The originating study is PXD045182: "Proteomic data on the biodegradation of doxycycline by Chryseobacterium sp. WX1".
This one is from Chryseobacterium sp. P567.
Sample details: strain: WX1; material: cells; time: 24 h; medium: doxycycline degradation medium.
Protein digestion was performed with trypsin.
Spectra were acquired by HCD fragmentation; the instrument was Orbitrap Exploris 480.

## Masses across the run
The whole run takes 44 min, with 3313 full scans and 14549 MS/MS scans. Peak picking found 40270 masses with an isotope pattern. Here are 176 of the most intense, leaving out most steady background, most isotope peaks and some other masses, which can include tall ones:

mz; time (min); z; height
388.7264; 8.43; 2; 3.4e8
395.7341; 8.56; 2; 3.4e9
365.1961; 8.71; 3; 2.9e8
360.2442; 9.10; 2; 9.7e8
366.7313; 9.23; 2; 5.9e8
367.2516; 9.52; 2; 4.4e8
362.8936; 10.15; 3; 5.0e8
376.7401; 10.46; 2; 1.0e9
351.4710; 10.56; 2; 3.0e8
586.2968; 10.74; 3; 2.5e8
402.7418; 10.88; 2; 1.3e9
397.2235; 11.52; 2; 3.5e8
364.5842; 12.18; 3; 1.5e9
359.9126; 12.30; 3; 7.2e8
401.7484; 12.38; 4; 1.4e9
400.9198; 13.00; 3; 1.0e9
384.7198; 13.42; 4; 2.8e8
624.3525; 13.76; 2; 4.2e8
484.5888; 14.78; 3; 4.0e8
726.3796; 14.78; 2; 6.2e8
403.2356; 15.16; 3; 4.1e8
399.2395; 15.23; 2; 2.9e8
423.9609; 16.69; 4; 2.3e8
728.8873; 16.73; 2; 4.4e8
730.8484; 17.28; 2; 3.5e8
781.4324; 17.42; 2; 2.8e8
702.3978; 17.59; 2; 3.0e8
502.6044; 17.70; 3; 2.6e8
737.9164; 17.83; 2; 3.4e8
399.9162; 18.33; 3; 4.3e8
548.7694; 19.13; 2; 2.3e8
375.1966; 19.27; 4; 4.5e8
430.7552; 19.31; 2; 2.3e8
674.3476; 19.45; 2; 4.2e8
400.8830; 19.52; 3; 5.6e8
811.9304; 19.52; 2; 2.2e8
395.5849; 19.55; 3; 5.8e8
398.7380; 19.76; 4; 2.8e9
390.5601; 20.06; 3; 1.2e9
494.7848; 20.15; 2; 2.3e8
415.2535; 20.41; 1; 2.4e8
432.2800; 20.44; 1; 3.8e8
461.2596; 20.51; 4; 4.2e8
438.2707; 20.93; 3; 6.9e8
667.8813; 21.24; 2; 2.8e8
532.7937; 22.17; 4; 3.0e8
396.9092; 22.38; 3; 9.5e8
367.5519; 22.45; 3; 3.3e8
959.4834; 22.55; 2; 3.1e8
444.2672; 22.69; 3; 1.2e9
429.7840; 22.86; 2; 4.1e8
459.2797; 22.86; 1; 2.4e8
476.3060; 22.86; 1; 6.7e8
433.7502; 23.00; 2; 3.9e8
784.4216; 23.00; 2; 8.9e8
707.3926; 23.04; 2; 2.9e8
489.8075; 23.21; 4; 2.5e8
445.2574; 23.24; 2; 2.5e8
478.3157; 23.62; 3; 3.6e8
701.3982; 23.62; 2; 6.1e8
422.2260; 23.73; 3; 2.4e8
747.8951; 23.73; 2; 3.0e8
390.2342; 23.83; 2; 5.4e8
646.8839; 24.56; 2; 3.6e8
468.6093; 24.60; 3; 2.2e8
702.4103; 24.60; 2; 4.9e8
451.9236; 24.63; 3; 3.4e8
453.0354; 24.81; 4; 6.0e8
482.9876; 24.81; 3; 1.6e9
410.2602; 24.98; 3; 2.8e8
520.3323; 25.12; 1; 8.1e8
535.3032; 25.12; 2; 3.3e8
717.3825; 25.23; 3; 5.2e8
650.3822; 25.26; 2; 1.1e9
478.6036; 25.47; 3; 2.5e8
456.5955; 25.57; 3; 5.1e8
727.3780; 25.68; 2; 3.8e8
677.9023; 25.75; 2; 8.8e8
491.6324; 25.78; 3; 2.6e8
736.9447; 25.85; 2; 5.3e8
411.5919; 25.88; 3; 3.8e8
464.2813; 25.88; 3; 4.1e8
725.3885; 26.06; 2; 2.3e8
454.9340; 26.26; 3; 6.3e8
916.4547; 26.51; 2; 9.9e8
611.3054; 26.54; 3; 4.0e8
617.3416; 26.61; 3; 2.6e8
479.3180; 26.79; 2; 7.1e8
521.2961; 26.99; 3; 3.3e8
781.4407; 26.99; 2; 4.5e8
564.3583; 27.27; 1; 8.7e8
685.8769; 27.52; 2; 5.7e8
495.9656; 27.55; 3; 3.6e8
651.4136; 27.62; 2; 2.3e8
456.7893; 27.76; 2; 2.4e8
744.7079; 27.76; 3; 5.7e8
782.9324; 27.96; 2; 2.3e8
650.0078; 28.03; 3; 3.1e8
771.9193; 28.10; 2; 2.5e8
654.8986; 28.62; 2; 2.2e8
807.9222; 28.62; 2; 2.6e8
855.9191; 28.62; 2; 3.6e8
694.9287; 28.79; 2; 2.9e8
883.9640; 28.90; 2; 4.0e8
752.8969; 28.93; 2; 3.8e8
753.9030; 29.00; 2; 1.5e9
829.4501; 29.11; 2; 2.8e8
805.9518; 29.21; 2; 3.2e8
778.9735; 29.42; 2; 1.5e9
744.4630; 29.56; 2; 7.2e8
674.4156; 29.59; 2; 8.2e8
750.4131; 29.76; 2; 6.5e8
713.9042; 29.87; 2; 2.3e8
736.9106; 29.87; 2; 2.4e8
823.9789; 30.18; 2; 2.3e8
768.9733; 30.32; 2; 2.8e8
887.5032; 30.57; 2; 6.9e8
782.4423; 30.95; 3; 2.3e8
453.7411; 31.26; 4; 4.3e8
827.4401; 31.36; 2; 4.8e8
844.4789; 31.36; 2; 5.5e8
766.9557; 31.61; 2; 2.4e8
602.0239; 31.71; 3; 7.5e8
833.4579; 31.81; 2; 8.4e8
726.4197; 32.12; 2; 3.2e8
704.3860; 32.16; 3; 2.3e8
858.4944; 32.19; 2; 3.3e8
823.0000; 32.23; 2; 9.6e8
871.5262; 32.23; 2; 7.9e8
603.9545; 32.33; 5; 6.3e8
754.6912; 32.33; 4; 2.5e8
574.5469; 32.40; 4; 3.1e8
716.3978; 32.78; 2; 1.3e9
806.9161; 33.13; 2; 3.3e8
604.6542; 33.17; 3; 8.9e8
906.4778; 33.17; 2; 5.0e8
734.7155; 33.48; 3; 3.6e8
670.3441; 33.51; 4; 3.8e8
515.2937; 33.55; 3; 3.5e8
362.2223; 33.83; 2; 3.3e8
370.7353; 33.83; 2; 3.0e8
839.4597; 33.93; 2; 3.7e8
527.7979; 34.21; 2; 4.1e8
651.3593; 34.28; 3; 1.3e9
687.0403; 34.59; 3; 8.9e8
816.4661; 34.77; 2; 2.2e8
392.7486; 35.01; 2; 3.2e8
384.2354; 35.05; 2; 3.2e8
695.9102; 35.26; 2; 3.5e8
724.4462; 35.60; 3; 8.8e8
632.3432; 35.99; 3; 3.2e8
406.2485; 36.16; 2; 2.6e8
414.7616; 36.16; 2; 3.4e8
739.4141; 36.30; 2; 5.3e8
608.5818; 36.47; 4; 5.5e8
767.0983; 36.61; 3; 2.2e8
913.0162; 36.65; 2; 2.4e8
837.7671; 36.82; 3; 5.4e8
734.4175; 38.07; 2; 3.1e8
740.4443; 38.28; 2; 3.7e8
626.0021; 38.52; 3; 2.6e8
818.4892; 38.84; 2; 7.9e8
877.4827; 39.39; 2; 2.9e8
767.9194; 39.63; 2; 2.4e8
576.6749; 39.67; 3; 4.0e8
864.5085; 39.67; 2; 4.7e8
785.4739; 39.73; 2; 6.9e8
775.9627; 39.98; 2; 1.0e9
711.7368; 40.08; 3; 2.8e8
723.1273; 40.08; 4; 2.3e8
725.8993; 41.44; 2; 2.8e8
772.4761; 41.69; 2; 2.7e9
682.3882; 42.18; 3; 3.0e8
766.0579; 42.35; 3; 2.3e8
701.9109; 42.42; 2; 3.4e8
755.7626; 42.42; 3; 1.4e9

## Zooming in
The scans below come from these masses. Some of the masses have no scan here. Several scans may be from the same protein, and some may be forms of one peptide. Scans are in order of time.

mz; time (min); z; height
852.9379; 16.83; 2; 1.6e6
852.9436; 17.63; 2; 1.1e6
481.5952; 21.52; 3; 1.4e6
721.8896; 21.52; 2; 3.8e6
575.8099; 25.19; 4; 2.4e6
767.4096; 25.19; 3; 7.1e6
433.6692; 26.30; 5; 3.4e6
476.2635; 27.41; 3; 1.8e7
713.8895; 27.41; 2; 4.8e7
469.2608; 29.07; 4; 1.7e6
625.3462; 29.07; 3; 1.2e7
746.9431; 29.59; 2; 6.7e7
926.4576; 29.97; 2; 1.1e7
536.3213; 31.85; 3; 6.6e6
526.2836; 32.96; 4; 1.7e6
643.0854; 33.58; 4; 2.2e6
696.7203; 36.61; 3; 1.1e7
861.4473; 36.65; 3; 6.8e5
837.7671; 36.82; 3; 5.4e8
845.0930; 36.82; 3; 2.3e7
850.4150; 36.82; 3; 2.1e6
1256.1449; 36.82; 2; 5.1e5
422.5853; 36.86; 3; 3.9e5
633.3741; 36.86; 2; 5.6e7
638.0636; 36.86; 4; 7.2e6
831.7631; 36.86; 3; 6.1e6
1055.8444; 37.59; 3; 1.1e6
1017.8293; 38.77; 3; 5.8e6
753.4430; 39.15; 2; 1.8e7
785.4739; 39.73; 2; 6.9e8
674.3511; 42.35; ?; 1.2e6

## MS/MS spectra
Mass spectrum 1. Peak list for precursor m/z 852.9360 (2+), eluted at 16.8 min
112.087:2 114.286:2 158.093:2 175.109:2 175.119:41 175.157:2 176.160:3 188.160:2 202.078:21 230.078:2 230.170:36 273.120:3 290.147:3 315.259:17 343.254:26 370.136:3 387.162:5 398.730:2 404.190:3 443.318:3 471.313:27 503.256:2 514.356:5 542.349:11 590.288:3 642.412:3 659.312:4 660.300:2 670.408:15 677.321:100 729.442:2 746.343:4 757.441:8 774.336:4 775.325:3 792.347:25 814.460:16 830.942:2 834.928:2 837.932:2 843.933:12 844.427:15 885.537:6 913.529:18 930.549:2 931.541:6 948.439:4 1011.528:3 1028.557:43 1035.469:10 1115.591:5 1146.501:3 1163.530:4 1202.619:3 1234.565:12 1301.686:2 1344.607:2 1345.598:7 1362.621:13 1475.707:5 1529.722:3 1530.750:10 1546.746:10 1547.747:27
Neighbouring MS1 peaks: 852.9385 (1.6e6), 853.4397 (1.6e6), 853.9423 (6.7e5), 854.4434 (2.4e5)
Candidates, best first: {"(tmt)-IQAQSGVN(deam)SSVNDR": 0.99}
Source protein: UDP-3-O-acylglucosamine N-acyltransferase (lpxD, A0A411DJJ8, Chryseobacterium indologenes)
Peak identities: 112.087 -> imm(R-NH3); 158.093 -> y_1-NH3; 175.119 -> y_1; 230.078 -> int. ND; 230.170 -> intact tag; 273.120 -> y_2-NH3; 290.147 -> y_2; 315.259 -> a_1; 343.254 -> b_1; 387.162 -> y_3-NH3; 404.190 -> y_3; 443.318 -> a_2; 471.313 -> b_2; 503.256 -> y_4; 514.356 -> a_3; 542.349 -> b_3; 590.288 -> y_5; 642.412 -> a_4; 659.312 -> y_6-H2O; 660.300 -> y_6-NH3; 670.408 -> b_4; 677.321 -> y_6; 729.442 -> a_5; 757.441 -> b_5; 774.336 -> y_7-H2O; 775.325 -> y_7-NH3; 792.347 -> y_7; 814.460 -> b_6; 843.933 -> parent-H2O++; 844.427 -> parent-NH3++; 885.537 -> a_7; 913.529 -> b_7; 948.439 -> y_9; 1011.528 -> b_8-NH3; 1028.557 -> b_8; 1035.469 -> y_10; 1115.591 -> b_9; 1146.501 -> y_11-NH3; 1163.530 -> y_11; 1202.619 -> b_10; 1234.565 -> y_12; 1301.686 -> b_11; 1344.607 -> y_13-H2O; 1345.598 -> y_13-NH3; 1362.621 -> y_13; 1530.750 -> b_13

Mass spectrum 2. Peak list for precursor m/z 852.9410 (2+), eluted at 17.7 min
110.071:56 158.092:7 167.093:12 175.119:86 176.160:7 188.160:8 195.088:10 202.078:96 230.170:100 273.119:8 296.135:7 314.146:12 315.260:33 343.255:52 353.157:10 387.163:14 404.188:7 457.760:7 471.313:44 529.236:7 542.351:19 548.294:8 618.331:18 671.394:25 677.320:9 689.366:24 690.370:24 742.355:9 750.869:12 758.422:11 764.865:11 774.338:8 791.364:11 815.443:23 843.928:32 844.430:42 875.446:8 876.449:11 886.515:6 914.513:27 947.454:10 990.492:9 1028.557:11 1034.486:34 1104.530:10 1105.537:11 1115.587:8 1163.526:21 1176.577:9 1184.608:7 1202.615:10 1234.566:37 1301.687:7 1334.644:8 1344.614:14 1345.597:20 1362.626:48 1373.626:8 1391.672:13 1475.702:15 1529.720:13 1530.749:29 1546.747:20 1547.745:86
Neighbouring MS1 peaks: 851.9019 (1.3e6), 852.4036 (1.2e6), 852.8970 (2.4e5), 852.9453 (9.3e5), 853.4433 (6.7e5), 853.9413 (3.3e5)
Same precursor as scan 1. A modification may sit on another residue here, which would move the fragments between the two sites. The peaks in common include that scan's b_11, b_13, y_1, y_3, y_6, y_11, y_12 and y_13.
Candidates, best first: {"(tmt)-IQAQ(deam)SGVNSSVNDR": 0.99}
Source protein: UDP-3-O-acylglucosamine N-acyltransferase (lpxD, A0A411DJJ8, Chryseobacterium indologenes)
Peak identities: 158.092 -> y_1-NH3; 175.119 -> y_1; 230.170 -> intact tag; 273.119 -> y_2-NH3; 315.260 -> a_1; 343.255 -> b_1; 387.163 -> y_3-NH3; 404.188 -> y_3; 471.313 -> b_2; 542.351 -> b_3; 671.394 -> b_4; 677.320 -> y_6; 758.422 -> b_5; 774.338 -> y_7-NH3; 791.364 -> y_7; 815.443 -> b_6; 843.928 -> parent-H2O++; 844.430 -> parent-NH3++; 886.515 -> a_7; 914.513 -> b_7; 947.454 -> y_9; 1028.557 -> b_8; 1034.486 -> y_10; 1115.587 -> b_9; 1163.526 -> y_11; 1184.608 -> b_10-H2O; 1202.615 -> b_10; 1234.566 -> y_12; 1301.687 -> b_11; 1344.614 -> y_13-H2O; 1345.597 -> y_13-NH3; 1362.626 -> y_13; 1530.749 -> b_13

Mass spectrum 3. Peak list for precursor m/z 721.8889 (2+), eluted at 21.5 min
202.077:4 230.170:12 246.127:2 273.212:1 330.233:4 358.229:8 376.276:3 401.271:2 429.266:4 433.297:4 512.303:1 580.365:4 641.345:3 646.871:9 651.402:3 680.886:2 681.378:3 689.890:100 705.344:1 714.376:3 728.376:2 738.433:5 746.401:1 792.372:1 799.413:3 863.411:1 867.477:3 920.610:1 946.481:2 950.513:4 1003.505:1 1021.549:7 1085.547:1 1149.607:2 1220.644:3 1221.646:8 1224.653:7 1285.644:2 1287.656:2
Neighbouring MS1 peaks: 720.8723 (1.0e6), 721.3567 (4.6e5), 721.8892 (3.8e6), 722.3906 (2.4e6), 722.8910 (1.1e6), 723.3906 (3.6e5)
Candidates, best first: {"(tmt)-QAM(ox)ESAFGK(tmt)": 0.99}
Source protein: Dipeptidase (EU348_02590, A0A411DI90, Chryseobacterium indologenes)
Peak identities: 230.170 -> intact tag; 330.233 -> a_1; 358.229 -> b_1; 376.276 -> y_1; 401.271 -> a_2; 429.266 -> b_2; 433.297 -> y_2; 512.303 -> b_3-CH4SO; 580.365 -> y_3; 641.345 -> b_4-CH4SO; 651.402 -> y_4; 689.890 -> parent-CH4SO++; 705.344 -> b_4; 728.376 -> b_5-CH4SO; 738.433 -> y_5; 792.372 -> b_5; 799.413 -> b_6-CH4SO; 863.411 -> b_6; 867.477 -> y_6; 946.481 -> b_7-CH4SO; 950.513 -> y_7-CH4SO; 1003.505 -> b_8-CH4SO; 1021.549 -> y_8-CH4SO; 1085.547 -> y_8

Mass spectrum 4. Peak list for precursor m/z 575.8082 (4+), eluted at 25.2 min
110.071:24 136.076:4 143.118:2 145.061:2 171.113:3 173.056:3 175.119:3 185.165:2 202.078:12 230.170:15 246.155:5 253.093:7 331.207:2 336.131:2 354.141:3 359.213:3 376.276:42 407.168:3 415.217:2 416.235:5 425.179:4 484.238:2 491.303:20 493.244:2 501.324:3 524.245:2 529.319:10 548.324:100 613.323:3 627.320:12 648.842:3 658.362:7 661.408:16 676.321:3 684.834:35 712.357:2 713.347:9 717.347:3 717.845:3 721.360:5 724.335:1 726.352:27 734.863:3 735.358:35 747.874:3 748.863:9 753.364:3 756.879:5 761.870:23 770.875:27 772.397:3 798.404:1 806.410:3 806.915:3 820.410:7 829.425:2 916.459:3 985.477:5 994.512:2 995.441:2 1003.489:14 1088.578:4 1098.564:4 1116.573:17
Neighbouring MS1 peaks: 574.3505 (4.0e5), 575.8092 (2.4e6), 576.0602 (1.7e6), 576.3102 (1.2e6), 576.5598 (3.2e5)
Candidates, best first: {"(tmt)-EGIENGSSIHDTAVIGDK(tmt)": 0.99}
Source protein: UDP-3-O-acylglucosamine N-acyltransferase (lpxD, A0A411DJJ8, Chryseobacterium indologenes)
Peak identities: 110.071 -> imm(H); 143.118 -> int. GI-CO; 145.061 -> int. GS; 171.113 -> int. GI; 173.056 -> int. GD; 230.170 -> intact tag; 246.155 -> y_2++; 253.093 -> int. HD; 331.207 -> y_4++; 336.131 -> int. HDT-H2O; 354.141 -> int. HDT; 359.213 -> b_1; 376.276 -> y_1; 416.235 -> b_2; 425.179 -> int. HDTA; 491.303 -> y_2; 501.324 -> a_3; 529.319 -> b_3; 548.324 -> y_3; 627.320 -> b_10++; 658.362 -> b_4; 661.408 -> y_4; 676.321 -> b_11-NH3++; 684.834 -> b_11++; 726.352 -> b_12-H2O++; 735.358 -> b_12++; 761.870 -> b_13-H2O++; 770.875 -> b_13++; 772.397 -> b_5; 820.410 -> b_14++; 829.425 -> b_6; 916.459 -> b_7; 985.477 -> b_8-H2O; 1003.489 -> b_8; 1088.578 -> a_9; 1098.564 -> b_9-H2O; 1116.573 -> b_9

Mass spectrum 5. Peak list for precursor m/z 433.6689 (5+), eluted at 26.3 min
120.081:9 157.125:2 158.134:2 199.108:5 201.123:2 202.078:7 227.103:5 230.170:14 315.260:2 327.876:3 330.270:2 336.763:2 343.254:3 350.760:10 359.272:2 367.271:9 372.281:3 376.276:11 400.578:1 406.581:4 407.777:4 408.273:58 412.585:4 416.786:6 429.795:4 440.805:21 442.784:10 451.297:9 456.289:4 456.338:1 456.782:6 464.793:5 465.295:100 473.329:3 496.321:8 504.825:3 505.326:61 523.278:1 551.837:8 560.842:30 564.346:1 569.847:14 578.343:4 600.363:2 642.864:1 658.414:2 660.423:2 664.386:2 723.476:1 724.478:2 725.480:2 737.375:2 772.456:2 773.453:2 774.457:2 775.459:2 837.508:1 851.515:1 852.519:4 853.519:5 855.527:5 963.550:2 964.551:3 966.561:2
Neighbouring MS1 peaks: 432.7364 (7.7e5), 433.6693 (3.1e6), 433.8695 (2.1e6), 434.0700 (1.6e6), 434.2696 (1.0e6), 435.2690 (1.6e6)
Candidates, best first: {"(tmt)-LK(tmt)DNPEEFK(tmt)K(tmt)": 0.99}
Source protein: Dipeptidase (EU348_02590, A0A411DI90, Chryseobacterium indologenes)
Peak identities: 120.081 -> imm(F); 199.108 -> int. PE-CO; 227.103 -> int. PE; 230.170 -> intact tag; 315.260 -> a_1; 343.254 -> b_1; 350.760 -> b_2++; 367.271 -> y_2++; 376.276 -> y_1; 408.273 -> b_3++; 412.585 -> y_6+++; 440.805 -> y_3++; 456.289 -> b_4-H2O++; 456.782 -> b_4-NH3++; 465.295 -> b_4++; 496.321 -> y_4-H2O++; 505.326 -> y_4++; 560.842 -> y_5-H2O++; 569.847 -> y_5++; 578.343 -> b_6++; 642.864 -> b_7++

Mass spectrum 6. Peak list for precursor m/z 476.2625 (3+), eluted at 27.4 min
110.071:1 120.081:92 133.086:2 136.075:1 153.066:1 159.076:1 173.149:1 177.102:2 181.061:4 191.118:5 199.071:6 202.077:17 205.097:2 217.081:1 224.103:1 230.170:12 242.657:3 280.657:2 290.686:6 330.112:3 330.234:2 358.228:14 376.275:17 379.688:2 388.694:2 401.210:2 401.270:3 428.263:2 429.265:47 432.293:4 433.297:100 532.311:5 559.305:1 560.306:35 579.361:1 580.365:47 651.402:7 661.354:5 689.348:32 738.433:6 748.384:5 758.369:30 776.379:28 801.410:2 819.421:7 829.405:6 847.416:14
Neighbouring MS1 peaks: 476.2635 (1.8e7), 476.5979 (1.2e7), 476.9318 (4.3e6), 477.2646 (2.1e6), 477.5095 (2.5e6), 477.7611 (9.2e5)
Against scan 3, this peptide measures about 16.00 Da lighter. The peaks in common include scan 3's b_1, b_2, y_1, y_2, y_3, y_4 and y_5. Moved by the same mass: that scan's b_4 to 689.348, b_5 to 776.379, b_6 to 847.416.
Candidates, best first: {"(tmt)-QAMESAFGK(tmt)": 0.99}
Source protein: Dipeptidase (EU348_02590, A0A411DI90, Chryseobacterium indologenes)
Peak identities: 120.081 -> imm(F); 159.076 -> int. SA; 177.102 -> int. FG-CO; 199.071 -> int. ES-H2O; 205.097 -> int. FG; 217.081 -> int. ES; 230.170 -> intact tag; 290.686 -> y_3++; 330.234 -> a_1; 358.228 -> b_1; 376.275 -> y_1; 401.270 -> a_2; 429.265 -> b_2; 433.297 -> y_2; 532.311 -> a_3; 560.306 -> b_3; 580.365 -> y_3; 651.402 -> y_4; 661.354 -> a_4; 689.348 -> b_4; 738.433 -> y_5; 748.384 -> a_5; 758.369 -> b_5-H2O; 776.379 -> b_5; 819.421 -> a_6; 829.405 -> b_6-H2O; 847.416 -> b_6

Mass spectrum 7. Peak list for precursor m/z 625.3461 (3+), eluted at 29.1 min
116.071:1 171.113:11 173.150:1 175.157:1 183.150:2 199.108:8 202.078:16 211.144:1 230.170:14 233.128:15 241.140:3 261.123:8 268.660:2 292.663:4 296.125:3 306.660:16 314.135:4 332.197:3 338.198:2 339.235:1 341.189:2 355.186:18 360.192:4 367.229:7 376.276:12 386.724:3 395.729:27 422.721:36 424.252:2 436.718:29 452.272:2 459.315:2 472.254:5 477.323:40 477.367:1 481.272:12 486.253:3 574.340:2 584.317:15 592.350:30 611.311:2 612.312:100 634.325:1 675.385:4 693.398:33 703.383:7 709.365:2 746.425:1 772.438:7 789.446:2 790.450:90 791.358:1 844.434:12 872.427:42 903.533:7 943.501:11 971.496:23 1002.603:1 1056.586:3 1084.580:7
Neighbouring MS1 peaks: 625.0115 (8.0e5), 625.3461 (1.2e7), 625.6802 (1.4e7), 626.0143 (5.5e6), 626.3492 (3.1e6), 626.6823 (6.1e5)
Candidates, best first: {"(tmt)-HGGMPYVLPTDTK(tmt)": 0.99}
Source protein: Dipeptidase (EU348_02590, A0A411DI90, Chryseobacterium indologenes) (or a close relative)
Peak identities: 171.113 -> int. PT-CO; 183.150 -> int. LP-CO; 199.108 -> int. PT; 211.144 -> int. LP; 230.170 -> intact tag; 233.128 -> int. PY-CO; 241.140 -> b_3++; 261.123 -> int. PY; 296.125 -> int. PTD-H2O; 306.660 -> b_4++; 314.135 -> int. PTD; 338.198 -> y_4-H2O++; 339.235 -> a_1; 355.186 -> b_5++; 360.192 -> int. PYV; 367.229 -> b_1; 376.276 -> y_1; 386.724 -> y_5-H2O++; 395.729 -> y_5++; 424.252 -> b_2; 436.718 -> b_6++; 452.272 -> y_6++; 459.315 -> y_2-H2O; 477.323 -> y_2; 481.272 -> b_3; 486.253 -> b_7++; 574.340 -> y_3-H2O; 584.317 -> a_4; 592.350 -> y_3; 612.312 -> b_4; 675.385 -> y_4-H2O; 693.398 -> y_4; 709.365 -> b_5; 772.438 -> y_5-H2O; 790.450 -> y_5; 844.434 -> a_6; 872.427 -> b_6; 903.533 -> y_6; 943.501 -> a_7; 971.496 -> b_7; 1002.603 -> y_7; 1056.586 -> a_8; 1084.580 -> b_8

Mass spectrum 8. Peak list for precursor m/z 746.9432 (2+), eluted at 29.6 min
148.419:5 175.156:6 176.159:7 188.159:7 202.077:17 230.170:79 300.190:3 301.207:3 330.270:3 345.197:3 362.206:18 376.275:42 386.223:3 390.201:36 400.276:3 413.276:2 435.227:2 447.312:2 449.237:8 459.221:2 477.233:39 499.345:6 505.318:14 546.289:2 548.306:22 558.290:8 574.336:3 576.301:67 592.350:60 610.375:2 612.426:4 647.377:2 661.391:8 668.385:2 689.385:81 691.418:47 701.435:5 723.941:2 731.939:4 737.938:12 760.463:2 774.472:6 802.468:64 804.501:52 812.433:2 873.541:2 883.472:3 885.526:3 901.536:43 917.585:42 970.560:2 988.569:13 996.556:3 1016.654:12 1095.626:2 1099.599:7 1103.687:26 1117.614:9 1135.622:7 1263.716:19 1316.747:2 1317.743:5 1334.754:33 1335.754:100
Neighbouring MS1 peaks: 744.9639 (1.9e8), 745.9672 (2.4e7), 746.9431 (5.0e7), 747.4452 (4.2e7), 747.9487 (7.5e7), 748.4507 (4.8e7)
Candidates, best first: {"(tmt)-C(cam)SVIIVSEK(tmt)": 0.99}
Source protein: UDP-3-O-acylglucosamine N-acyltransferase (lpxD, A0A411DJJ8, Chryseobacterium indologenes)
Peak identities: 230.170 -> intact tag; 300.190 -> int. SVI; 362.206 -> a_1; 376.275 -> y_1; 390.201 -> b_1; 413.276 -> int. SVII; 449.237 -> a_2; 459.221 -> b_2-H2O; 477.233 -> b_2; 505.318 -> y_2; 548.306 -> a_3; 558.290 -> b_3-H2O; 574.336 -> y_3-H2O; 576.301 -> b_3; 592.350 -> y_3; 661.391 -> a_4; 689.385 -> b_4; 691.418 -> y_4; 737.938 -> parent-H2O++; 774.472 -> a_5; 802.468 -> b_5; 804.501 -> y_5; 873.541 -> a_6; 901.536 -> b_6; 917.585 -> y_6; 970.560 -> b_7-H2O; 988.569 -> b_7; 1016.654 -> y_7; 1099.599 -> b_8-H2O; 1103.687 -> y_8; 1117.614 -> b_8

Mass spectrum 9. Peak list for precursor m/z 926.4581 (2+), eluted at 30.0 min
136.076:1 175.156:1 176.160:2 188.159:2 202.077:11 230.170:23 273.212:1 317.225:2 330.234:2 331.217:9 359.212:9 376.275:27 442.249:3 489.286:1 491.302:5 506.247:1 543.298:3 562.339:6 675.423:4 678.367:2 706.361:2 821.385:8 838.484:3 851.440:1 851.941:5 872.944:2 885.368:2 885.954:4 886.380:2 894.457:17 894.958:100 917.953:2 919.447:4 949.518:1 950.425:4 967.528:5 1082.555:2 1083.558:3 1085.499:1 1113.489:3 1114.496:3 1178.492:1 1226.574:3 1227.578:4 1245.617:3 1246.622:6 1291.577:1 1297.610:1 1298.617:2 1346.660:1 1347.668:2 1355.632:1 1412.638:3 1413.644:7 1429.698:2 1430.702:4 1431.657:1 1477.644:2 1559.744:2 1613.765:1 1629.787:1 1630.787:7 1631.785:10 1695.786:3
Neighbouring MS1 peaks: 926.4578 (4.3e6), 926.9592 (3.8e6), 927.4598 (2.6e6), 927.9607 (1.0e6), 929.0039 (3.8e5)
Candidates, best first: {"(tmt)-EM(ox)TYDEYLADK(tmt)": 0.99}
Source protein: Probable ATP-binding protein YbiT (EG352_17465, A0AAD1DX06, Chryseobacterium indologenes)
Peak identities: 136.076 -> imm(Y); 230.170 -> intact tag; 331.217 -> a_1; 359.212 -> b_1; 376.275 -> y_1; 442.249 -> b_2-CH4SO; 491.302 -> y_2; 506.247 -> b_2; 543.298 -> b_3-CH4SO; 562.339 -> y_3; 675.423 -> y_4; 706.361 -> b_4-CH4SO; 821.385 -> b_5-CH4SO; 838.484 -> y_5; 894.457 -> parent-CH4SO++; 949.518 -> y_6-H2O; 950.425 -> b_6-CH4SO; 967.528 -> y_6; 1082.555 -> y_7; 1083.558 -> y_7 isotope; 1113.489 -> b_7-CH4SO; 1114.496 -> b_7-CH4SO isotope; 1226.574 -> b_8-CH4SO; 1227.578 -> b_8-CH4SO isotope; 1245.617 -> y_8; 1297.610 -> b_9-CH4SO; 1346.660 -> y_9; 1412.638 -> b_10-CH4SO; 1429.698 -> y_10-CH4SO

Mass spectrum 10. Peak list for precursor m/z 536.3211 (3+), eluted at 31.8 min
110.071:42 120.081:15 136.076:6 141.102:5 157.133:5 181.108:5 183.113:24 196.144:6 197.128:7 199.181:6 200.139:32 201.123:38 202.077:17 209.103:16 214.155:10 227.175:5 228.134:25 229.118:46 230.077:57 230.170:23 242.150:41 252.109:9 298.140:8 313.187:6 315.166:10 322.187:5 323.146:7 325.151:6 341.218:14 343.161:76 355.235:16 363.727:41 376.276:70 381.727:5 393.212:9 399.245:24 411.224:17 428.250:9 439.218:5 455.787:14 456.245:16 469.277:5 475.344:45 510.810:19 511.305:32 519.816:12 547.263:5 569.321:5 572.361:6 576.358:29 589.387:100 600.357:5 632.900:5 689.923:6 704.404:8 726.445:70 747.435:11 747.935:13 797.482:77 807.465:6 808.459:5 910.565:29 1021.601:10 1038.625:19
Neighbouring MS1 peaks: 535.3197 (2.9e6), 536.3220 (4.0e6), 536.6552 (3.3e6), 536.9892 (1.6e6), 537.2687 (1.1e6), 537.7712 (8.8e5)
Candidates, best first: {"IDNLIQIAHNVK(tmt)": 0.99}
Source protein: UDP-3-O-acylglucosamine N-acyltransferase (lpxD, A0A411DJJ8, Chryseobacterium indologenes)
Peak identities: 110.071 -> imm(H); 181.108 -> int. AH-CO; 199.181 -> int. LI-CO; 200.139 -> int. NL-CO; 201.123 -> a_2; 209.103 -> int. AH; 214.155 -> int. IQ-CO; 227.175 -> int. LI; 228.134 -> int. NL; 229.118 -> b_2; 230.077 -> int. DN; 230.170 -> intact tag; 242.150 -> int. IQ; 252.109 -> int. HN; 313.187 -> int. QIA; 315.166 -> a_3; 322.187 -> int. IAH; 323.146 -> int. AHN; 325.151 -> b_3-H2O; 341.218 -> int. NLI; 343.161 -> b_3; 355.235 -> int. LIQ; 363.727 -> y_4++; 376.276 -> y_1; 399.245 -> y_5++; 428.250 -> a_4; 439.218 -> b_4-NH3; 455.787 -> y_6++; 456.245 -> b_4; 469.277 -> int. NLIQ; 475.344 -> y_2; 511.305 -> y_7-NH3++; 519.816 -> y_7++; 572.361 -> y_3-NH3; 576.358 -> y_8++; 589.387 -> y_3; 632.900 -> y_9++; 689.923 -> y_10++; 726.445 -> y_4; 747.435 -> y_11++; 747.935 -> y_11++ isotope; 797.482 -> y_5; 910.565 -> y_6; 1021.601 -> y_7-NH3; 1038.625 -> y_7

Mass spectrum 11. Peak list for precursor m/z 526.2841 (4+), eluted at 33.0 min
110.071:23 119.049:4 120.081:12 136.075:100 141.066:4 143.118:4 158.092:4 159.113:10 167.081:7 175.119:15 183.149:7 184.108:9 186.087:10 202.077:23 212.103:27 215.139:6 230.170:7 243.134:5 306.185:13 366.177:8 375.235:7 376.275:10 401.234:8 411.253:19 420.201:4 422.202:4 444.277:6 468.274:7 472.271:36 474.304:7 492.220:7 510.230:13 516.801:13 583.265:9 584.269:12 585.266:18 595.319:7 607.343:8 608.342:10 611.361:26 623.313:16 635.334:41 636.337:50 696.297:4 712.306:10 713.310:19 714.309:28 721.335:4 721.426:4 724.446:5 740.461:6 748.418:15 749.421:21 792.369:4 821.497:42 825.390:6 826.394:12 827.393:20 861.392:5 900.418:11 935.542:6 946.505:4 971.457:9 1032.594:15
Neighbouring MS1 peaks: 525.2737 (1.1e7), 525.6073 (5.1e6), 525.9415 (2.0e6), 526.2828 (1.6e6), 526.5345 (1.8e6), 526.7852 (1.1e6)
Candidates, best first: {"DLHSGLYGGAVPNPIHVLSR": 0.99}
Source protein: Dipeptidase (EU348_02590, A0A411DI90, Chryseobacterium indologenes)
Peak identities: 110.071 -> imm(H); 136.075 -> imm(Y); 158.092 -> y_1-NH3; 175.119 -> y_1; 184.108 -> int. PN-CO; 186.087 -> int. GGA; 212.103 -> int. PN; 306.185 -> y_5++; 366.177 -> b_3; 375.235 -> y_3; 411.253 -> y_7++; 422.202 -> b_8++; 468.274 -> y_8++; 474.304 -> y_4; 492.220 -> b_5-H2O; 510.230 -> b_5; 516.801 -> y_9++; 595.319 -> a_6; 611.361 -> y_5; 623.313 -> b_6; 724.446 -> y_6; 821.497 -> y_7; 825.390 -> b_8-H2O; 900.418 -> b_9; 935.542 -> y_8; 971.457 -> b_10; 1032.594 -> y_9

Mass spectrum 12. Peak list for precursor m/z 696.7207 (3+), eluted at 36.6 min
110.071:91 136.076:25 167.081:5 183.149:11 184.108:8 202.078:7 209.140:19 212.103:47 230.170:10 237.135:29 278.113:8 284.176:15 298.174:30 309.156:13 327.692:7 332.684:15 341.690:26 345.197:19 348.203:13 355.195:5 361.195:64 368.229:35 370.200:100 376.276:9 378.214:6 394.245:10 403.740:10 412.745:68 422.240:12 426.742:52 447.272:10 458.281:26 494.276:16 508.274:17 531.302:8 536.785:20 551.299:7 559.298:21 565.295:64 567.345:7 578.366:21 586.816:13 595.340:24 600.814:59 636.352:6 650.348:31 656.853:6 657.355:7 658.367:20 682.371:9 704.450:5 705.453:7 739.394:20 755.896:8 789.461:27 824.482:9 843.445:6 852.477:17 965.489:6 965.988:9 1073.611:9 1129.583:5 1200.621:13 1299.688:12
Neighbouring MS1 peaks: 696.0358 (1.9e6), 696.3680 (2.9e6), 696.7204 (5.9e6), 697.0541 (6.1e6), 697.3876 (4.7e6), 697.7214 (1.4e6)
Candidates, best first: {"(tmt)-DLHSGLYGGAVPNPIHVL": 0.99}
Source protein: Dipeptidase (EU348_02590, A0A411DI90, Chryseobacterium indologenes)
Peak identities: 110.071 -> imm(H); 136.076 -> imm(Y); 184.108 -> int. PN-CO; 209.140 -> int. HV-CO; 212.103 -> int. PN; 230.170 -> intact tag; 237.135 -> int. HV; 278.113 -> int. YGG; 298.174 -> b_3++; 309.156 -> int. PNP; 332.684 -> b_4-H2O++; 341.690 -> b_4++; 345.197 -> b_1; 348.203 -> int. PIH; 361.195 -> b_5-H2O++; 368.229 -> y_3; 370.200 -> b_5++; 422.240 -> int. PNPI; 426.742 -> b_6++; 447.272 -> int. PIHV; 458.281 -> b_2; 508.274 -> b_7++; 536.785 -> b_8++; 559.298 -> int. PNPIH; 565.295 -> b_9++; 567.345 -> a_3; 578.366 -> y_5; 595.340 -> b_3; 600.814 -> b_10++; 650.348 -> b_11++; 658.367 -> int. PNPIHV; 682.371 -> b_4; 739.394 -> b_5; 755.896 -> b_13++; 789.461 -> y_7; 824.482 -> a_6; 852.477 -> b_6; 1073.611 -> y_11; 1129.583 -> b_9; 1200.621 -> b_10; 1299.688 -> b_11

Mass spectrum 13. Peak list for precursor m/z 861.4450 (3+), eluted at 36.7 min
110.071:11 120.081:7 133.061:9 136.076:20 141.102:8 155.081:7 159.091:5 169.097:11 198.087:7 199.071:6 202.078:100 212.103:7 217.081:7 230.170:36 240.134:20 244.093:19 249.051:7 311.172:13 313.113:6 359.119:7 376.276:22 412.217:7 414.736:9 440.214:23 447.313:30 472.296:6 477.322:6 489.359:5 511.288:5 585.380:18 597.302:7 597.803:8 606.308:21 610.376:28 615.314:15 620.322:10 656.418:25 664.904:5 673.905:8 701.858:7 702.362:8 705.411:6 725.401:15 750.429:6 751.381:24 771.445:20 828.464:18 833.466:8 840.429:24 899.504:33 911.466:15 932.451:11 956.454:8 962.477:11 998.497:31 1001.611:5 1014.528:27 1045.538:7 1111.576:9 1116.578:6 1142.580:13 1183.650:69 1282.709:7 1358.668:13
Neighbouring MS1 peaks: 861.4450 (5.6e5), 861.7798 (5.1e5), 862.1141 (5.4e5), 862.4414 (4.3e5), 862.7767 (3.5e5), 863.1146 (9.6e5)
Candidates, best first: {"(tmt)-LEIADGADQSELLSADDYK(tmt)A": 0.99}
Source protein: Glycine cleavage system H protein (gcvH, A0A411DSQ6, Chryseobacterium indologenes)
Peak identities: 136.076 -> imm(Y); 230.170 -> intact tag; 244.093 -> int. ADG; 359.119 -> int. DGAD; 447.313 -> y_2; 472.296 -> b_2; 585.380 -> b_3; 610.376 -> y_3; 656.418 -> b_4; 725.401 -> y_4; 751.381 -> int. DDYK(tmt); 771.445 -> b_5; 828.464 -> b_6; 840.429 -> y_5; 899.504 -> b_7; 911.466 -> y_6; 998.497 -> y_7; 1014.528 -> b_8; 1111.576 -> y_8; 1142.580 -> b_9; 1358.668 -> b_11

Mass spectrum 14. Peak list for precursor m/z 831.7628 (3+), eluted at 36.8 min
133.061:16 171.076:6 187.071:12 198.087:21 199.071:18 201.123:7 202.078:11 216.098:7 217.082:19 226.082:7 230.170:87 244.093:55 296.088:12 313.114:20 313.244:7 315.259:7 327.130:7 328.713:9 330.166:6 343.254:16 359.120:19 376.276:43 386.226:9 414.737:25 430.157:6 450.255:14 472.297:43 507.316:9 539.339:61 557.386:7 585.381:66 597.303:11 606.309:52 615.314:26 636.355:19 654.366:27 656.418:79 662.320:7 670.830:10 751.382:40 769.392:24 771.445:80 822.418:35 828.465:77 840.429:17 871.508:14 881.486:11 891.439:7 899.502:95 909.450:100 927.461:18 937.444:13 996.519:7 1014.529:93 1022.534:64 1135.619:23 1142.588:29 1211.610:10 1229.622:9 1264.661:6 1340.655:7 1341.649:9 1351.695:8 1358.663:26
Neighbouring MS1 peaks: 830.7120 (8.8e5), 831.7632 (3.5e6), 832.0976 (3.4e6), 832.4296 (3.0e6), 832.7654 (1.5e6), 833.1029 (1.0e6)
Candidates, best first: unassigned

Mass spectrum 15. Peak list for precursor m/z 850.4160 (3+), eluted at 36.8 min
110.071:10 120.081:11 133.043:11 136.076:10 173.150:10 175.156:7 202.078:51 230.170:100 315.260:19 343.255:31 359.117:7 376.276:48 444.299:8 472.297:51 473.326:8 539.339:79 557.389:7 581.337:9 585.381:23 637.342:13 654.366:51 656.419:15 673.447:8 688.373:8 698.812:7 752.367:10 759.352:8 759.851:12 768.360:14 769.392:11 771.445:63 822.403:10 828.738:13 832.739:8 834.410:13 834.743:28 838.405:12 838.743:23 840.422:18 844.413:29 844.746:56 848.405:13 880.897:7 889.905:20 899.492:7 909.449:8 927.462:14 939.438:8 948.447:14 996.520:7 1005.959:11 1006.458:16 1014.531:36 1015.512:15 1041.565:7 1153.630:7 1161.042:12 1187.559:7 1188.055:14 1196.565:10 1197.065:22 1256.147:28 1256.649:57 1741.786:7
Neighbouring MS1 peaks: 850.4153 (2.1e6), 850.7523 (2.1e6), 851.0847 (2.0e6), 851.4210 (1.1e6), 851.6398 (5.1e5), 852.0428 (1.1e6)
Compared with scan 13, the neutral mass is about 33.09 Da lighter. Recurring here: that scan's b_2, b_3, b_4, b_5 and b_8.
Candidates, best first: {"(tmt)-LEIADGADQSELLSADDYK(tmt) + a calcium ion in place of two protons (+37.947 Da) (site open)": 0.90}
Source protein: Glycine cleavage system H protein (gcvH, A0A411DSQ6, Chryseobacterium indologenes)
Peak identities: 136.076 -> imm(Y); 230.170 -> intact tag; 315.260 -> a_1; 343.255 -> b_1; 359.117 -> int. DGAD; 376.276 -> y_1; 444.299 -> a_2; 472.297 -> b_2; 539.339 -> y_2; 557.389 -> a_3; 585.381 -> b_3; 637.342 -> y_3-NH3; 654.366 -> y_3; 656.419 -> b_4; 752.367 -> y_4-NH3; 759.352 -> y_11-H2O++; 759.851 -> y_11-NH3++; 768.360 -> y_11++; 769.392 -> y_4; 771.445 -> b_5; 844.413 -> parent-H2O+++; 844.746 -> parent-NH3+++; 880.897 -> y_14-H2O++; 889.905 -> y_14++; 909.449 -> y_6-H2O; 927.462 -> y_6; 996.520 -> b_8-H2O; 1014.531 -> b_8; 1153.630 -> y_8

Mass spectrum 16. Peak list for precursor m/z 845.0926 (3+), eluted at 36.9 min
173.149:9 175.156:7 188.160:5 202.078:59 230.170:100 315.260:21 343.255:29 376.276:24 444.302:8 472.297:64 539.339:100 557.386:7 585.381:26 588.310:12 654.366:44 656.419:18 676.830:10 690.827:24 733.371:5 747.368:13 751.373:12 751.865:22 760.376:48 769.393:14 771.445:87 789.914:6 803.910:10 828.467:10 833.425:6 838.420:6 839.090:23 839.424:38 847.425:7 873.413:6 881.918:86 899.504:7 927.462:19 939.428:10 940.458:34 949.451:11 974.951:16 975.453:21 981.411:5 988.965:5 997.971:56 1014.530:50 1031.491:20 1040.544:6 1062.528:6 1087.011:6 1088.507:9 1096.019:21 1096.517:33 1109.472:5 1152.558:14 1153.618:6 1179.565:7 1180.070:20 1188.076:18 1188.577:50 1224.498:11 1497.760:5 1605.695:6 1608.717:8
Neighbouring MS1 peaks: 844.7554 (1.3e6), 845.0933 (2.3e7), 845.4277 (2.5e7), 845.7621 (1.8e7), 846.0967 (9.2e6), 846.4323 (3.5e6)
Compared with scan 15, the neutral mass is about 15.97 Da lighter. Recurring here: that scan's b_4, b_5, b_8, y_1, y_2, y_3, y_4 and y_6. Moved by the same mass, divided by the ion's charge: that scan's y_11++ to 760.376, y_14++ to 881.918.
Candidates, best first: {"(tmt)-LEIADGADQSELLSADDYK(tmt) and a sodium ion in place of a proton (+21.982 Da), position not fixed by the fragments": 0.90}
Source protein: Glycine cleavage system H protein (gcvH, A0A411DSQ6, Chryseobacterium indologenes)
Peak identities: 230.170 -> intact tag; 315.260 -> a_1; 343.255 -> b_1; 376.276 -> y_1; 444.302 -> a_2; 472.297 -> b_2; 539.339 -> y_2; 557.386 -> a_3; 585.381 -> b_3; 654.366 -> y_3; 656.419 -> b_4; 751.865 -> y_11-NH3++; 760.376 -> y_11++; 769.393 -> y_4; 771.445 -> b_5; 828.467 -> b_6; 839.090 -> parent-H2O+++; 839.424 -> parent-NH3+++; 873.413 -> y_14-NH3++; 881.918 -> y_14++; 899.504 -> b_7; 927.462 -> y_6; 939.428 -> y_15++; 974.951 -> y_16++; 975.453 -> y_16++ isotope; 1014.530 -> b_8; 1031.491 -> y_17++; 1040.544 -> y_7; 1087.011 -> y_18-H2O++; 1096.019 -> y_18++; 1096.517 -> y_18++ isotope

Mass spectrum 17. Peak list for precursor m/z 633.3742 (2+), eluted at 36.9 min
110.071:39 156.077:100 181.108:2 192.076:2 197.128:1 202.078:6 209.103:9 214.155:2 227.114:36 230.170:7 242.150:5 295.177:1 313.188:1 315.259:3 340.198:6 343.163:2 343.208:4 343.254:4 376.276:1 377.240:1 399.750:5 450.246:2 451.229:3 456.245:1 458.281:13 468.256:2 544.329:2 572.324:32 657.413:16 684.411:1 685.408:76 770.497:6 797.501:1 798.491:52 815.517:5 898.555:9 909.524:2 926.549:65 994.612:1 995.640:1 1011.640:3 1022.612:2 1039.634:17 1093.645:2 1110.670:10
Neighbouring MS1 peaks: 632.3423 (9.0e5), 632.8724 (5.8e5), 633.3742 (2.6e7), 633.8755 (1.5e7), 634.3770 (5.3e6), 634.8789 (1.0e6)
Candidates, best first: {"(tmt)-IDNLIQIAH": 0.99}
Source protein: UDP-3-O-acylglucosamine N-acyltransferase (lpxD, A0A411DJJ8, Chryseobacterium indologenes)
Peak identities: 110.071 -> imm(H); 156.077 -> y_1; 209.103 -> y_2-H2O; 214.155 -> int. IQ-CO; 227.114 -> y_2; 230.170 -> intact tag; 242.150 -> int. IQ; 313.188 -> int. QIA; 315.259 -> a_1; 340.198 -> y_3; 343.163 -> int. DNL; 343.254 -> b_1; 450.246 -> y_4-H2O; 451.229 -> y_4-NH3; 456.245 -> int. DNLI; 458.281 -> b_2; 468.256 -> y_4; 544.329 -> a_3; 572.324 -> b_3; 657.413 -> a_4; 685.408 -> b_4; 770.497 -> a_5; 798.491 -> b_5; 898.555 -> a_6; 909.524 -> b_6-NH3; 926.549 -> b_6; 1011.640 -> a_7; 1022.612 -> b_7-NH3; 1039.634 -> b_7; 1093.645 -> b_8-NH3; 1110.670 -> b_8

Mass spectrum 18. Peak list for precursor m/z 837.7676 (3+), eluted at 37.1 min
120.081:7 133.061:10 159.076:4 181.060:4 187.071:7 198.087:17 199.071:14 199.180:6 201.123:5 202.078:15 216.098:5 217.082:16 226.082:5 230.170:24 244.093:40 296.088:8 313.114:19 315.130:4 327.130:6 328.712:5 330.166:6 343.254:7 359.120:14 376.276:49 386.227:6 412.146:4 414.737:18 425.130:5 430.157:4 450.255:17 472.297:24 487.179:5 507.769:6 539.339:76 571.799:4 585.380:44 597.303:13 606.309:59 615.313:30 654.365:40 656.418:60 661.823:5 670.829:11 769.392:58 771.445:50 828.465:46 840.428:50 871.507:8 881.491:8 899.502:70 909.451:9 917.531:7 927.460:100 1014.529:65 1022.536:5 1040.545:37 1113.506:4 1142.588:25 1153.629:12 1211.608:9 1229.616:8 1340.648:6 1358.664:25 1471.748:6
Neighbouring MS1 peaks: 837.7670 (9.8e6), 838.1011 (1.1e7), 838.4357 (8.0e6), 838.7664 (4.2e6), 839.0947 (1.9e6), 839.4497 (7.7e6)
Relative to scan 16, the neutral mass is about 21.97 Da lighter. Shared peaks include that scan's b_7, b_8, y_1, y_2, y_3, y_4, y_6 and y_7.
Candidates, best first: {"(tmt)-LEIADGADQSELLSADDYK(tmt)": 0.99}
Source protein: Glycine cleavage system H protein (gcvH, A0A411DSQ6, Chryseobacterium indologenes)
Peak identities: 159.076 -> int. SA; 187.071 -> int. AD; 198.087 -> int. QS-H2O; 199.071 -> int. SE-H2O; 201.123 -> int. LS; 216.098 -> int. QS; 217.082 -> int. SE; 230.170 -> intact tag; 244.093 -> int. DQ; 315.130 -> int. ADQ; 330.166 -> int. SEL; 343.254 -> b_1; 359.120 -> int. DGAD; 376.276 -> y_1; 472.297 -> b_2; 539.339 -> y_2; 585.380 -> b_3; 654.365 -> y_3; 656.418 -> b_4; 769.392 -> y_4; 771.445 -> b_5; 828.465 -> b_6; 840.428 -> y_5; 871.507 -> a_7; 881.491 -> b_7-H2O; 899.502 -> b_7; 909.451 -> y_6-H2O; 927.460 -> y_6; 1014.529 -> b_8; 1022.536 -> y_7-H2O; 1040.545 -> y_7; 1142.588 -> b_9; 1153.629 -> y_8; 1211.608 -> b_10-H2O; 1229.616 -> b_10; 1340.648 -> b_11-H2O; 1358.664 -> b_11; 1471.748 -> b_12

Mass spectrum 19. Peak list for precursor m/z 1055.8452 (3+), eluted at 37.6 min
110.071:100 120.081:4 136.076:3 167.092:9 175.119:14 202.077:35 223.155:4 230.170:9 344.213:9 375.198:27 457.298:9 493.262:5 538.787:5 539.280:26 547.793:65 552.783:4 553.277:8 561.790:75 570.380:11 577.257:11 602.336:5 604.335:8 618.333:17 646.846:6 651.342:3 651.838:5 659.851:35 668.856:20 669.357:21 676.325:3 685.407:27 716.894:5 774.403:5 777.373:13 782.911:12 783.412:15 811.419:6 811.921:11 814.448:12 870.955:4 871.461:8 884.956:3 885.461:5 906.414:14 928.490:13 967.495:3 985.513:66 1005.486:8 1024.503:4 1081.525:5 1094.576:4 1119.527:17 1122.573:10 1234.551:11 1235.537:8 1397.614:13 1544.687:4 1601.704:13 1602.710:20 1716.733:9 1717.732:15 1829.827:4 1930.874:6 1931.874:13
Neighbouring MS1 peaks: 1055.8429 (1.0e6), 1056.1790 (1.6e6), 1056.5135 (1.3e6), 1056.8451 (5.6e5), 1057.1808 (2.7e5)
Candidates, best first: {"(tmt)-NLIDENGHITIDGFYDNVETVSDAER": 0.99}
Source protein: Dipeptidase (EU348_02590, A0A411DI90, Chryseobacterium indologenes)
Peak identities: 110.071 -> imm(H); 120.081 -> imm(F); 136.076 -> imm(Y); 175.119 -> y_1; 230.170 -> intact tag; 344.213 -> b_1; 375.198 -> y_3; 457.298 -> b_2; 552.783 -> b_8-H2O++; 553.277 -> b_8-NH3++; 561.790 -> b_8++; 570.380 -> b_3; 577.257 -> y_5; 618.333 -> b_9++; 659.851 -> b_10-H2O++; 668.856 -> b_10++; 669.357 -> b_10++ isotope; 676.325 -> y_6; 685.407 -> b_4; 774.403 -> b_12-NH3++; 777.373 -> y_7; 782.911 -> b_12++; 783.412 -> b_12++ isotope; 811.419 -> b_13++; 811.921 -> b_13++ isotope; 814.448 -> b_5; 884.956 -> b_14++; 885.461 -> b_14++ isotope; 906.414 -> y_8; 928.490 -> b_6; 967.495 -> b_7-H2O; 985.513 -> b_7; 1005.486 -> y_9; 1094.576 -> a_8; 1119.527 -> y_10; 1122.573 -> b_8; 1234.551 -> y_11; 1397.614 -> y_12; 1544.687 -> y_13; 1601.704 -> y_14; 1602.710 -> y_14 isotope; 1716.733 -> y_15; 1717.732 -> y_15 isotope; 1829.827 -> y_16; 1930.874 -> y_17; 1931.874 -> y_17 isotope

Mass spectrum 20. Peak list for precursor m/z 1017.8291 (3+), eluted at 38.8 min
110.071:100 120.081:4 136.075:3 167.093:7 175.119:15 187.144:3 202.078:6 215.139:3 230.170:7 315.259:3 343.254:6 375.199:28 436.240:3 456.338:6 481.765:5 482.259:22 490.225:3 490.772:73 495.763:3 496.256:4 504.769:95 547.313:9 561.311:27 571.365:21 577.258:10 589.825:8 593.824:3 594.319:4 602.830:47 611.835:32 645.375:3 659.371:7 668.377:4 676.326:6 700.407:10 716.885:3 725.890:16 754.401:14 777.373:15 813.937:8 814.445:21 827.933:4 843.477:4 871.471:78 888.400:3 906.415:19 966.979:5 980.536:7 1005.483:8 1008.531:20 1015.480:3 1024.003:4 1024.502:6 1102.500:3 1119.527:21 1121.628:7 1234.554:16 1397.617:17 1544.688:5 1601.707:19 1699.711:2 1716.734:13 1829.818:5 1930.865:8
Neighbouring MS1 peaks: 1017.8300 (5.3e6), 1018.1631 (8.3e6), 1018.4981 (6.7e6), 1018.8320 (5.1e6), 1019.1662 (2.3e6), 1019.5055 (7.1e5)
Compared with scan 19, this peptide measures about 114.05 Da lighter. The peaks in common include that scan's y_10, y_11, y_12, y_13, y_14, y_15, y_16 and y_17. Shifted by that mass: that scan's b_2 to 343.254 (b_1 here), b_3 to 456.338 (b_2 here), b_4 to 571.365 (b_3 here), b_5 to 700.407 (b_4 here), b_6 to 814.445 (b_5 here).
Candidates, best first: {"(tmt)-LIDENGHITIDGFYDNVETVSDAER": 0.99}
Source protein: Dipeptidase (EU348_02590, A0A411DI90, Chryseobacterium indologenes)
Peak identities: 110.071 -> imm(H); 120.081 -> imm(F); 136.075 -> imm(Y); 175.119 -> y_1; 187.144 -> int. IT-CO; 215.139 -> int. IT; 230.170 -> intact tag; 315.259 -> a_1; 343.254 -> b_1; 375.199 -> y_3; 456.338 -> b_2; 490.225 -> y_4; 495.763 -> b_7-H2O++; 496.256 -> b_7-NH3++; 504.769 -> b_7++; 561.311 -> b_8++; 571.365 -> b_3; 577.258 -> y_5; 602.830 -> b_9-H2O++; 611.835 -> b_9++; 659.371 -> b_10-H2O++; 668.377 -> b_10++; 676.326 -> y_6; 700.407 -> b_4; 716.885 -> b_11-H2O++; 725.890 -> b_11++; 754.401 -> b_12++; 777.373 -> y_7; 814.445 -> b_5; 827.933 -> b_13++; 843.477 -> a_6; 871.471 -> b_6; 888.400 -> y_8-H2O; 906.415 -> y_8; 966.979 -> b_15++; 980.536 -> a_7; 1005.483 -> y_9; 1008.531 -> b_7; 1015.480 -> b_16-NH3++; 1024.003 -> b_16++; 1024.502 -> b_16++ isotope; 1102.500 -> y_10-NH3; 1119.527 -> y_10; 1234.554 -> y_11; 1397.617 -> y_12; 1544.688 -> y_13; 1601.707 -> y_14; 1699.711 -> y_15-NH3; 1716.734 -> y_15; 1829.818 -> y_16; 1930.865 -> y_17

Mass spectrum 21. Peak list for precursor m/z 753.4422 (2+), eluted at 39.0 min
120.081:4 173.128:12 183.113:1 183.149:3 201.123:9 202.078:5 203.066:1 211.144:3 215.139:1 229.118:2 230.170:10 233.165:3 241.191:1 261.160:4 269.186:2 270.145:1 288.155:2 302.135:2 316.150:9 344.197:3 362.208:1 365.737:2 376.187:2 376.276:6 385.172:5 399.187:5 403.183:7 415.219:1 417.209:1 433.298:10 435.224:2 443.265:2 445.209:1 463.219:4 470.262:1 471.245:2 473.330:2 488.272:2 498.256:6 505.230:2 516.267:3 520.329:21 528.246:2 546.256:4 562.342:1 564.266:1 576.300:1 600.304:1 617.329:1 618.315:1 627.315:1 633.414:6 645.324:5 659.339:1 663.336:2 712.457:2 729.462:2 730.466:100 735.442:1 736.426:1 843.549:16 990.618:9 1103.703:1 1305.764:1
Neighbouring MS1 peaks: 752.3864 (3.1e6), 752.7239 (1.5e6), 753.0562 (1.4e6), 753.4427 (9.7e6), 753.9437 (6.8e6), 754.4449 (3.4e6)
Candidates, best first: {"TVSDLFLPISGK(tmt)": 0.99}
Source protein: Glycine cleavage system H protein (gcvH, A0A411DSQ6, Chryseobacterium indologenes)
Peak identities: 120.081 -> imm(F); 173.128 -> a_2; 183.113 -> b_2-H2O; 183.149 -> int. LP-CO; 201.123 -> b_2; 203.066 -> int. SD; 211.144 -> int. LP; 229.118 -> int. DL; 230.170 -> intact tag; 233.165 -> int. LF-CO; 261.160 -> int. LF; 270.145 -> b_3-H2O; 288.155 -> b_3; 302.135 -> int. VSD; 316.150 -> int. SDL; 376.187 -> int. DLF; 376.276 -> y_1; 385.172 -> b_4-H2O; 403.183 -> b_4; 415.219 -> int. VSDL; 433.298 -> y_2; 463.219 -> int. SDLF; 488.272 -> a_5; 498.256 -> b_5-H2O; 516.267 -> b_5; 520.329 -> y_3; 633.414 -> y_4; 645.324 -> b_6-H2O; 663.336 -> b_6; 712.457 -> y_5-H2O; 730.466 -> y_5; 843.549 -> y_6; 990.618 -> y_7; 1103.703 -> y_8; 1305.764 -> y_10

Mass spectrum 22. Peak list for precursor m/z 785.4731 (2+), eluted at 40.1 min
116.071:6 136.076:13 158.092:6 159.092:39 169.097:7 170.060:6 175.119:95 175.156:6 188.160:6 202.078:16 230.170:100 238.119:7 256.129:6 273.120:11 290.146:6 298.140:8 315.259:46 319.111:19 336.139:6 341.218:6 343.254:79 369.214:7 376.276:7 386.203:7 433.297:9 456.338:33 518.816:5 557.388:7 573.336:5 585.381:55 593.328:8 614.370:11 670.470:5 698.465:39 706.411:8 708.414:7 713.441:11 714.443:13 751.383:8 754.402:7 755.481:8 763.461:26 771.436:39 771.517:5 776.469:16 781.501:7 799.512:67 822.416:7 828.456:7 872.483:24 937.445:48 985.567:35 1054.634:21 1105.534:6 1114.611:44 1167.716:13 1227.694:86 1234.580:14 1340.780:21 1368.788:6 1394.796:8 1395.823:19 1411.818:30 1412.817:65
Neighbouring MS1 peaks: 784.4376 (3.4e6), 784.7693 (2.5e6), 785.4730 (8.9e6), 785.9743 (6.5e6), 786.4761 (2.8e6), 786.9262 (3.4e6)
Candidates, best first: {"(tmt)-IIELTPTGIIDR": 0.99}
Source protein: Probable ATP-binding protein YbiT (EG352_17465, A0AAD1DX06, Chryseobacterium indologenes)
Peak identities: 158.092 -> y_1-NH3; 175.119 -> y_1; 230.170 -> intact tag; 238.119 -> int. PTG-H2O; 256.129 -> int. PTG; 273.120 -> y_2-NH3; 290.146 -> y_2; 315.259 -> a_1; 343.254 -> b_1; 369.214 -> int. PTGI; 386.203 -> y_3-NH3; 456.338 -> b_2; 557.388 -> a_3; 573.336 -> y_5; 585.381 -> b_3; 670.470 -> a_4; 698.465 -> b_4; 754.402 -> y_7-NH3; 771.436 -> y_7; 771.517 -> a_5; 776.469 -> parent-H2O++; 781.501 -> b_5-H2O; 799.512 -> b_5; 872.483 -> y_8; 985.567 -> y_9; 1054.634 -> b_8; 1114.611 -> y_10; 1167.716 -> b_9; 1227.694 -> y_11; 1395.823 -> b_11

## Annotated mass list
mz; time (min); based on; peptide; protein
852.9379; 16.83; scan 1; (tmt)-IQAQSGVN(deam)SSVNDR; lpxD
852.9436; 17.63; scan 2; (tmt)-IQAQ(deam)SGVNSSVNDR; lpxD
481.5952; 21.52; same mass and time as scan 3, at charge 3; (tmt)-QAM(ox)ESAFGK(tmt); Dipeptidase (A0A411DI90)
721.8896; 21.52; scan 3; (tmt)-QAM(ox)ESAFGK(tmt); Dipeptidase (A0A411DI90)
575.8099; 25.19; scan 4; (tmt)-EGIENGSSIHDTAVIGDK(tmt); lpxD
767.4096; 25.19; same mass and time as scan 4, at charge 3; (tmt)-EGIENGSSIHDTAVIGDK(tmt); lpxD
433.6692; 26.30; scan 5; (tmt)-LK(tmt)DNPEEFK(tmt)K(tmt); Dipeptidase (A0A411DI90)
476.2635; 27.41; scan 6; (tmt)-QAMESAFGK(tmt); Dipeptidase (A0A411DI90)
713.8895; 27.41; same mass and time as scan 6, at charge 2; (tmt)-QAMESAFGK(tmt); Dipeptidase (A0A411DI90)
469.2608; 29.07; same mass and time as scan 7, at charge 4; (tmt)-HGGMPYVLPTDTK(tmt); Dipeptidase (A0A411DI90) (or a close relative)
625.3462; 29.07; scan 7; (tmt)-HGGMPYVLPTDTK(tmt); Dipeptidase (A0A411DI90) (or a close relative)
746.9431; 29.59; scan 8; (tmt)-C(cam)SVIIVSEK(tmt); lpxD
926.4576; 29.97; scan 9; (tmt)-EM(ox)TYDEYLADK(tmt); Probable ATP-binding protein YbiT (A0AAD1DX06)
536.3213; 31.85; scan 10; IDNLIQIAHNVK(tmt); lpxD
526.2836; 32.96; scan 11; DLHSGLYGGAVPNPIHVLSR; Dipeptidase (A0A411DI90)
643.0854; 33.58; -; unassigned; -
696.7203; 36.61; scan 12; (tmt)-DLHSGLYGGAVPNPIHVL; Dipeptidase (A0A411DI90)
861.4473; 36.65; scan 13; (tmt)-LEIADGADQSELLSADDYK(tmt)A; gcvH
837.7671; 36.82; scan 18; (tmt)-LEIADGADQSELLSADDYK(tmt); gcvH
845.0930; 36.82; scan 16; (tmt)-LEIADGADQSELLSADDYK(tmt) + a sodium ion in place of a proton (+21.982 Da) (site open); gcvH
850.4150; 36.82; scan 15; (tmt)-LEIADGADQSELLSADDYK(tmt) with a calcium ion in place of two protons (+37.947 Da); the site is not settled; gcvH
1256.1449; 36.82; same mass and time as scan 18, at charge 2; (tmt)-LEIADGADQSELLSADDYK(tmt); gcvH
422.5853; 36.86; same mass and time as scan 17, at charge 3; (tmt)-IDNLIQIAH; lpxD
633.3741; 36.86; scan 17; (tmt)-IDNLIQIAH; lpxD
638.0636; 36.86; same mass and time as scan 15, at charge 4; (tmt)-LEIADGADQSELLSADDYK(tmt) with a calcium ion in place of two protons (+37.947 Da); the site is not settled; gcvH
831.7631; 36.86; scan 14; unassigned; -
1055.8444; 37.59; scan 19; (tmt)-NLIDENGHITIDGFYDNVETVSDAER; Dipeptidase (A0A411DI90)
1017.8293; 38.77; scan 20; (tmt)-LIDENGHITIDGFYDNVETVSDAER; Dipeptidase (A0A411DI90)
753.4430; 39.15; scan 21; TVSDLFLPISGK(tmt); gcvH
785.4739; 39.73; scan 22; (tmt)-IIELTPTGIIDR; Probable ATP-binding protein YbiT (A0AAD1DX06)
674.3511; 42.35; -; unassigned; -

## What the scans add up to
- Scans 1, 2, 4, 8, 10 and 17: 5 peptides of UDP-3-O-acylglucosamine N-acyltransferase (lpxD, A0A411DJJ8, Chryseobacterium indologenes). These scans cover residues 55-63, 99-116, 232-243 and 286-299 of its 343 residues.
- Scans 3, 5, 6, 7, 11, 12, 19 and 20: 7 peptides of Dipeptidase (EU348_02590, A0A411DI90, Chryseobacterium indologenes). These scans cover residues 216-235, 239-264, 270-279, 367-379 and 386-394 of its 459 residues. 1 of the peptides could also come from a close relative.
- Scans 9 and 22: 2 peptides of Probable ATP-binding protein YbiT (EG352_17465, A0AAD1DX06, Chryseobacterium indologenes). These scans cover residues 507-529 of its 540 residues.
- Scans 13, 15, 16, 18 and 21: 3 peptides of Glycine cleavage system H protein (gcvH, A0A411DSQ6, Chryseobacterium indologenes). These scans cover residues 64-75 and 103-122 of its 125 residues.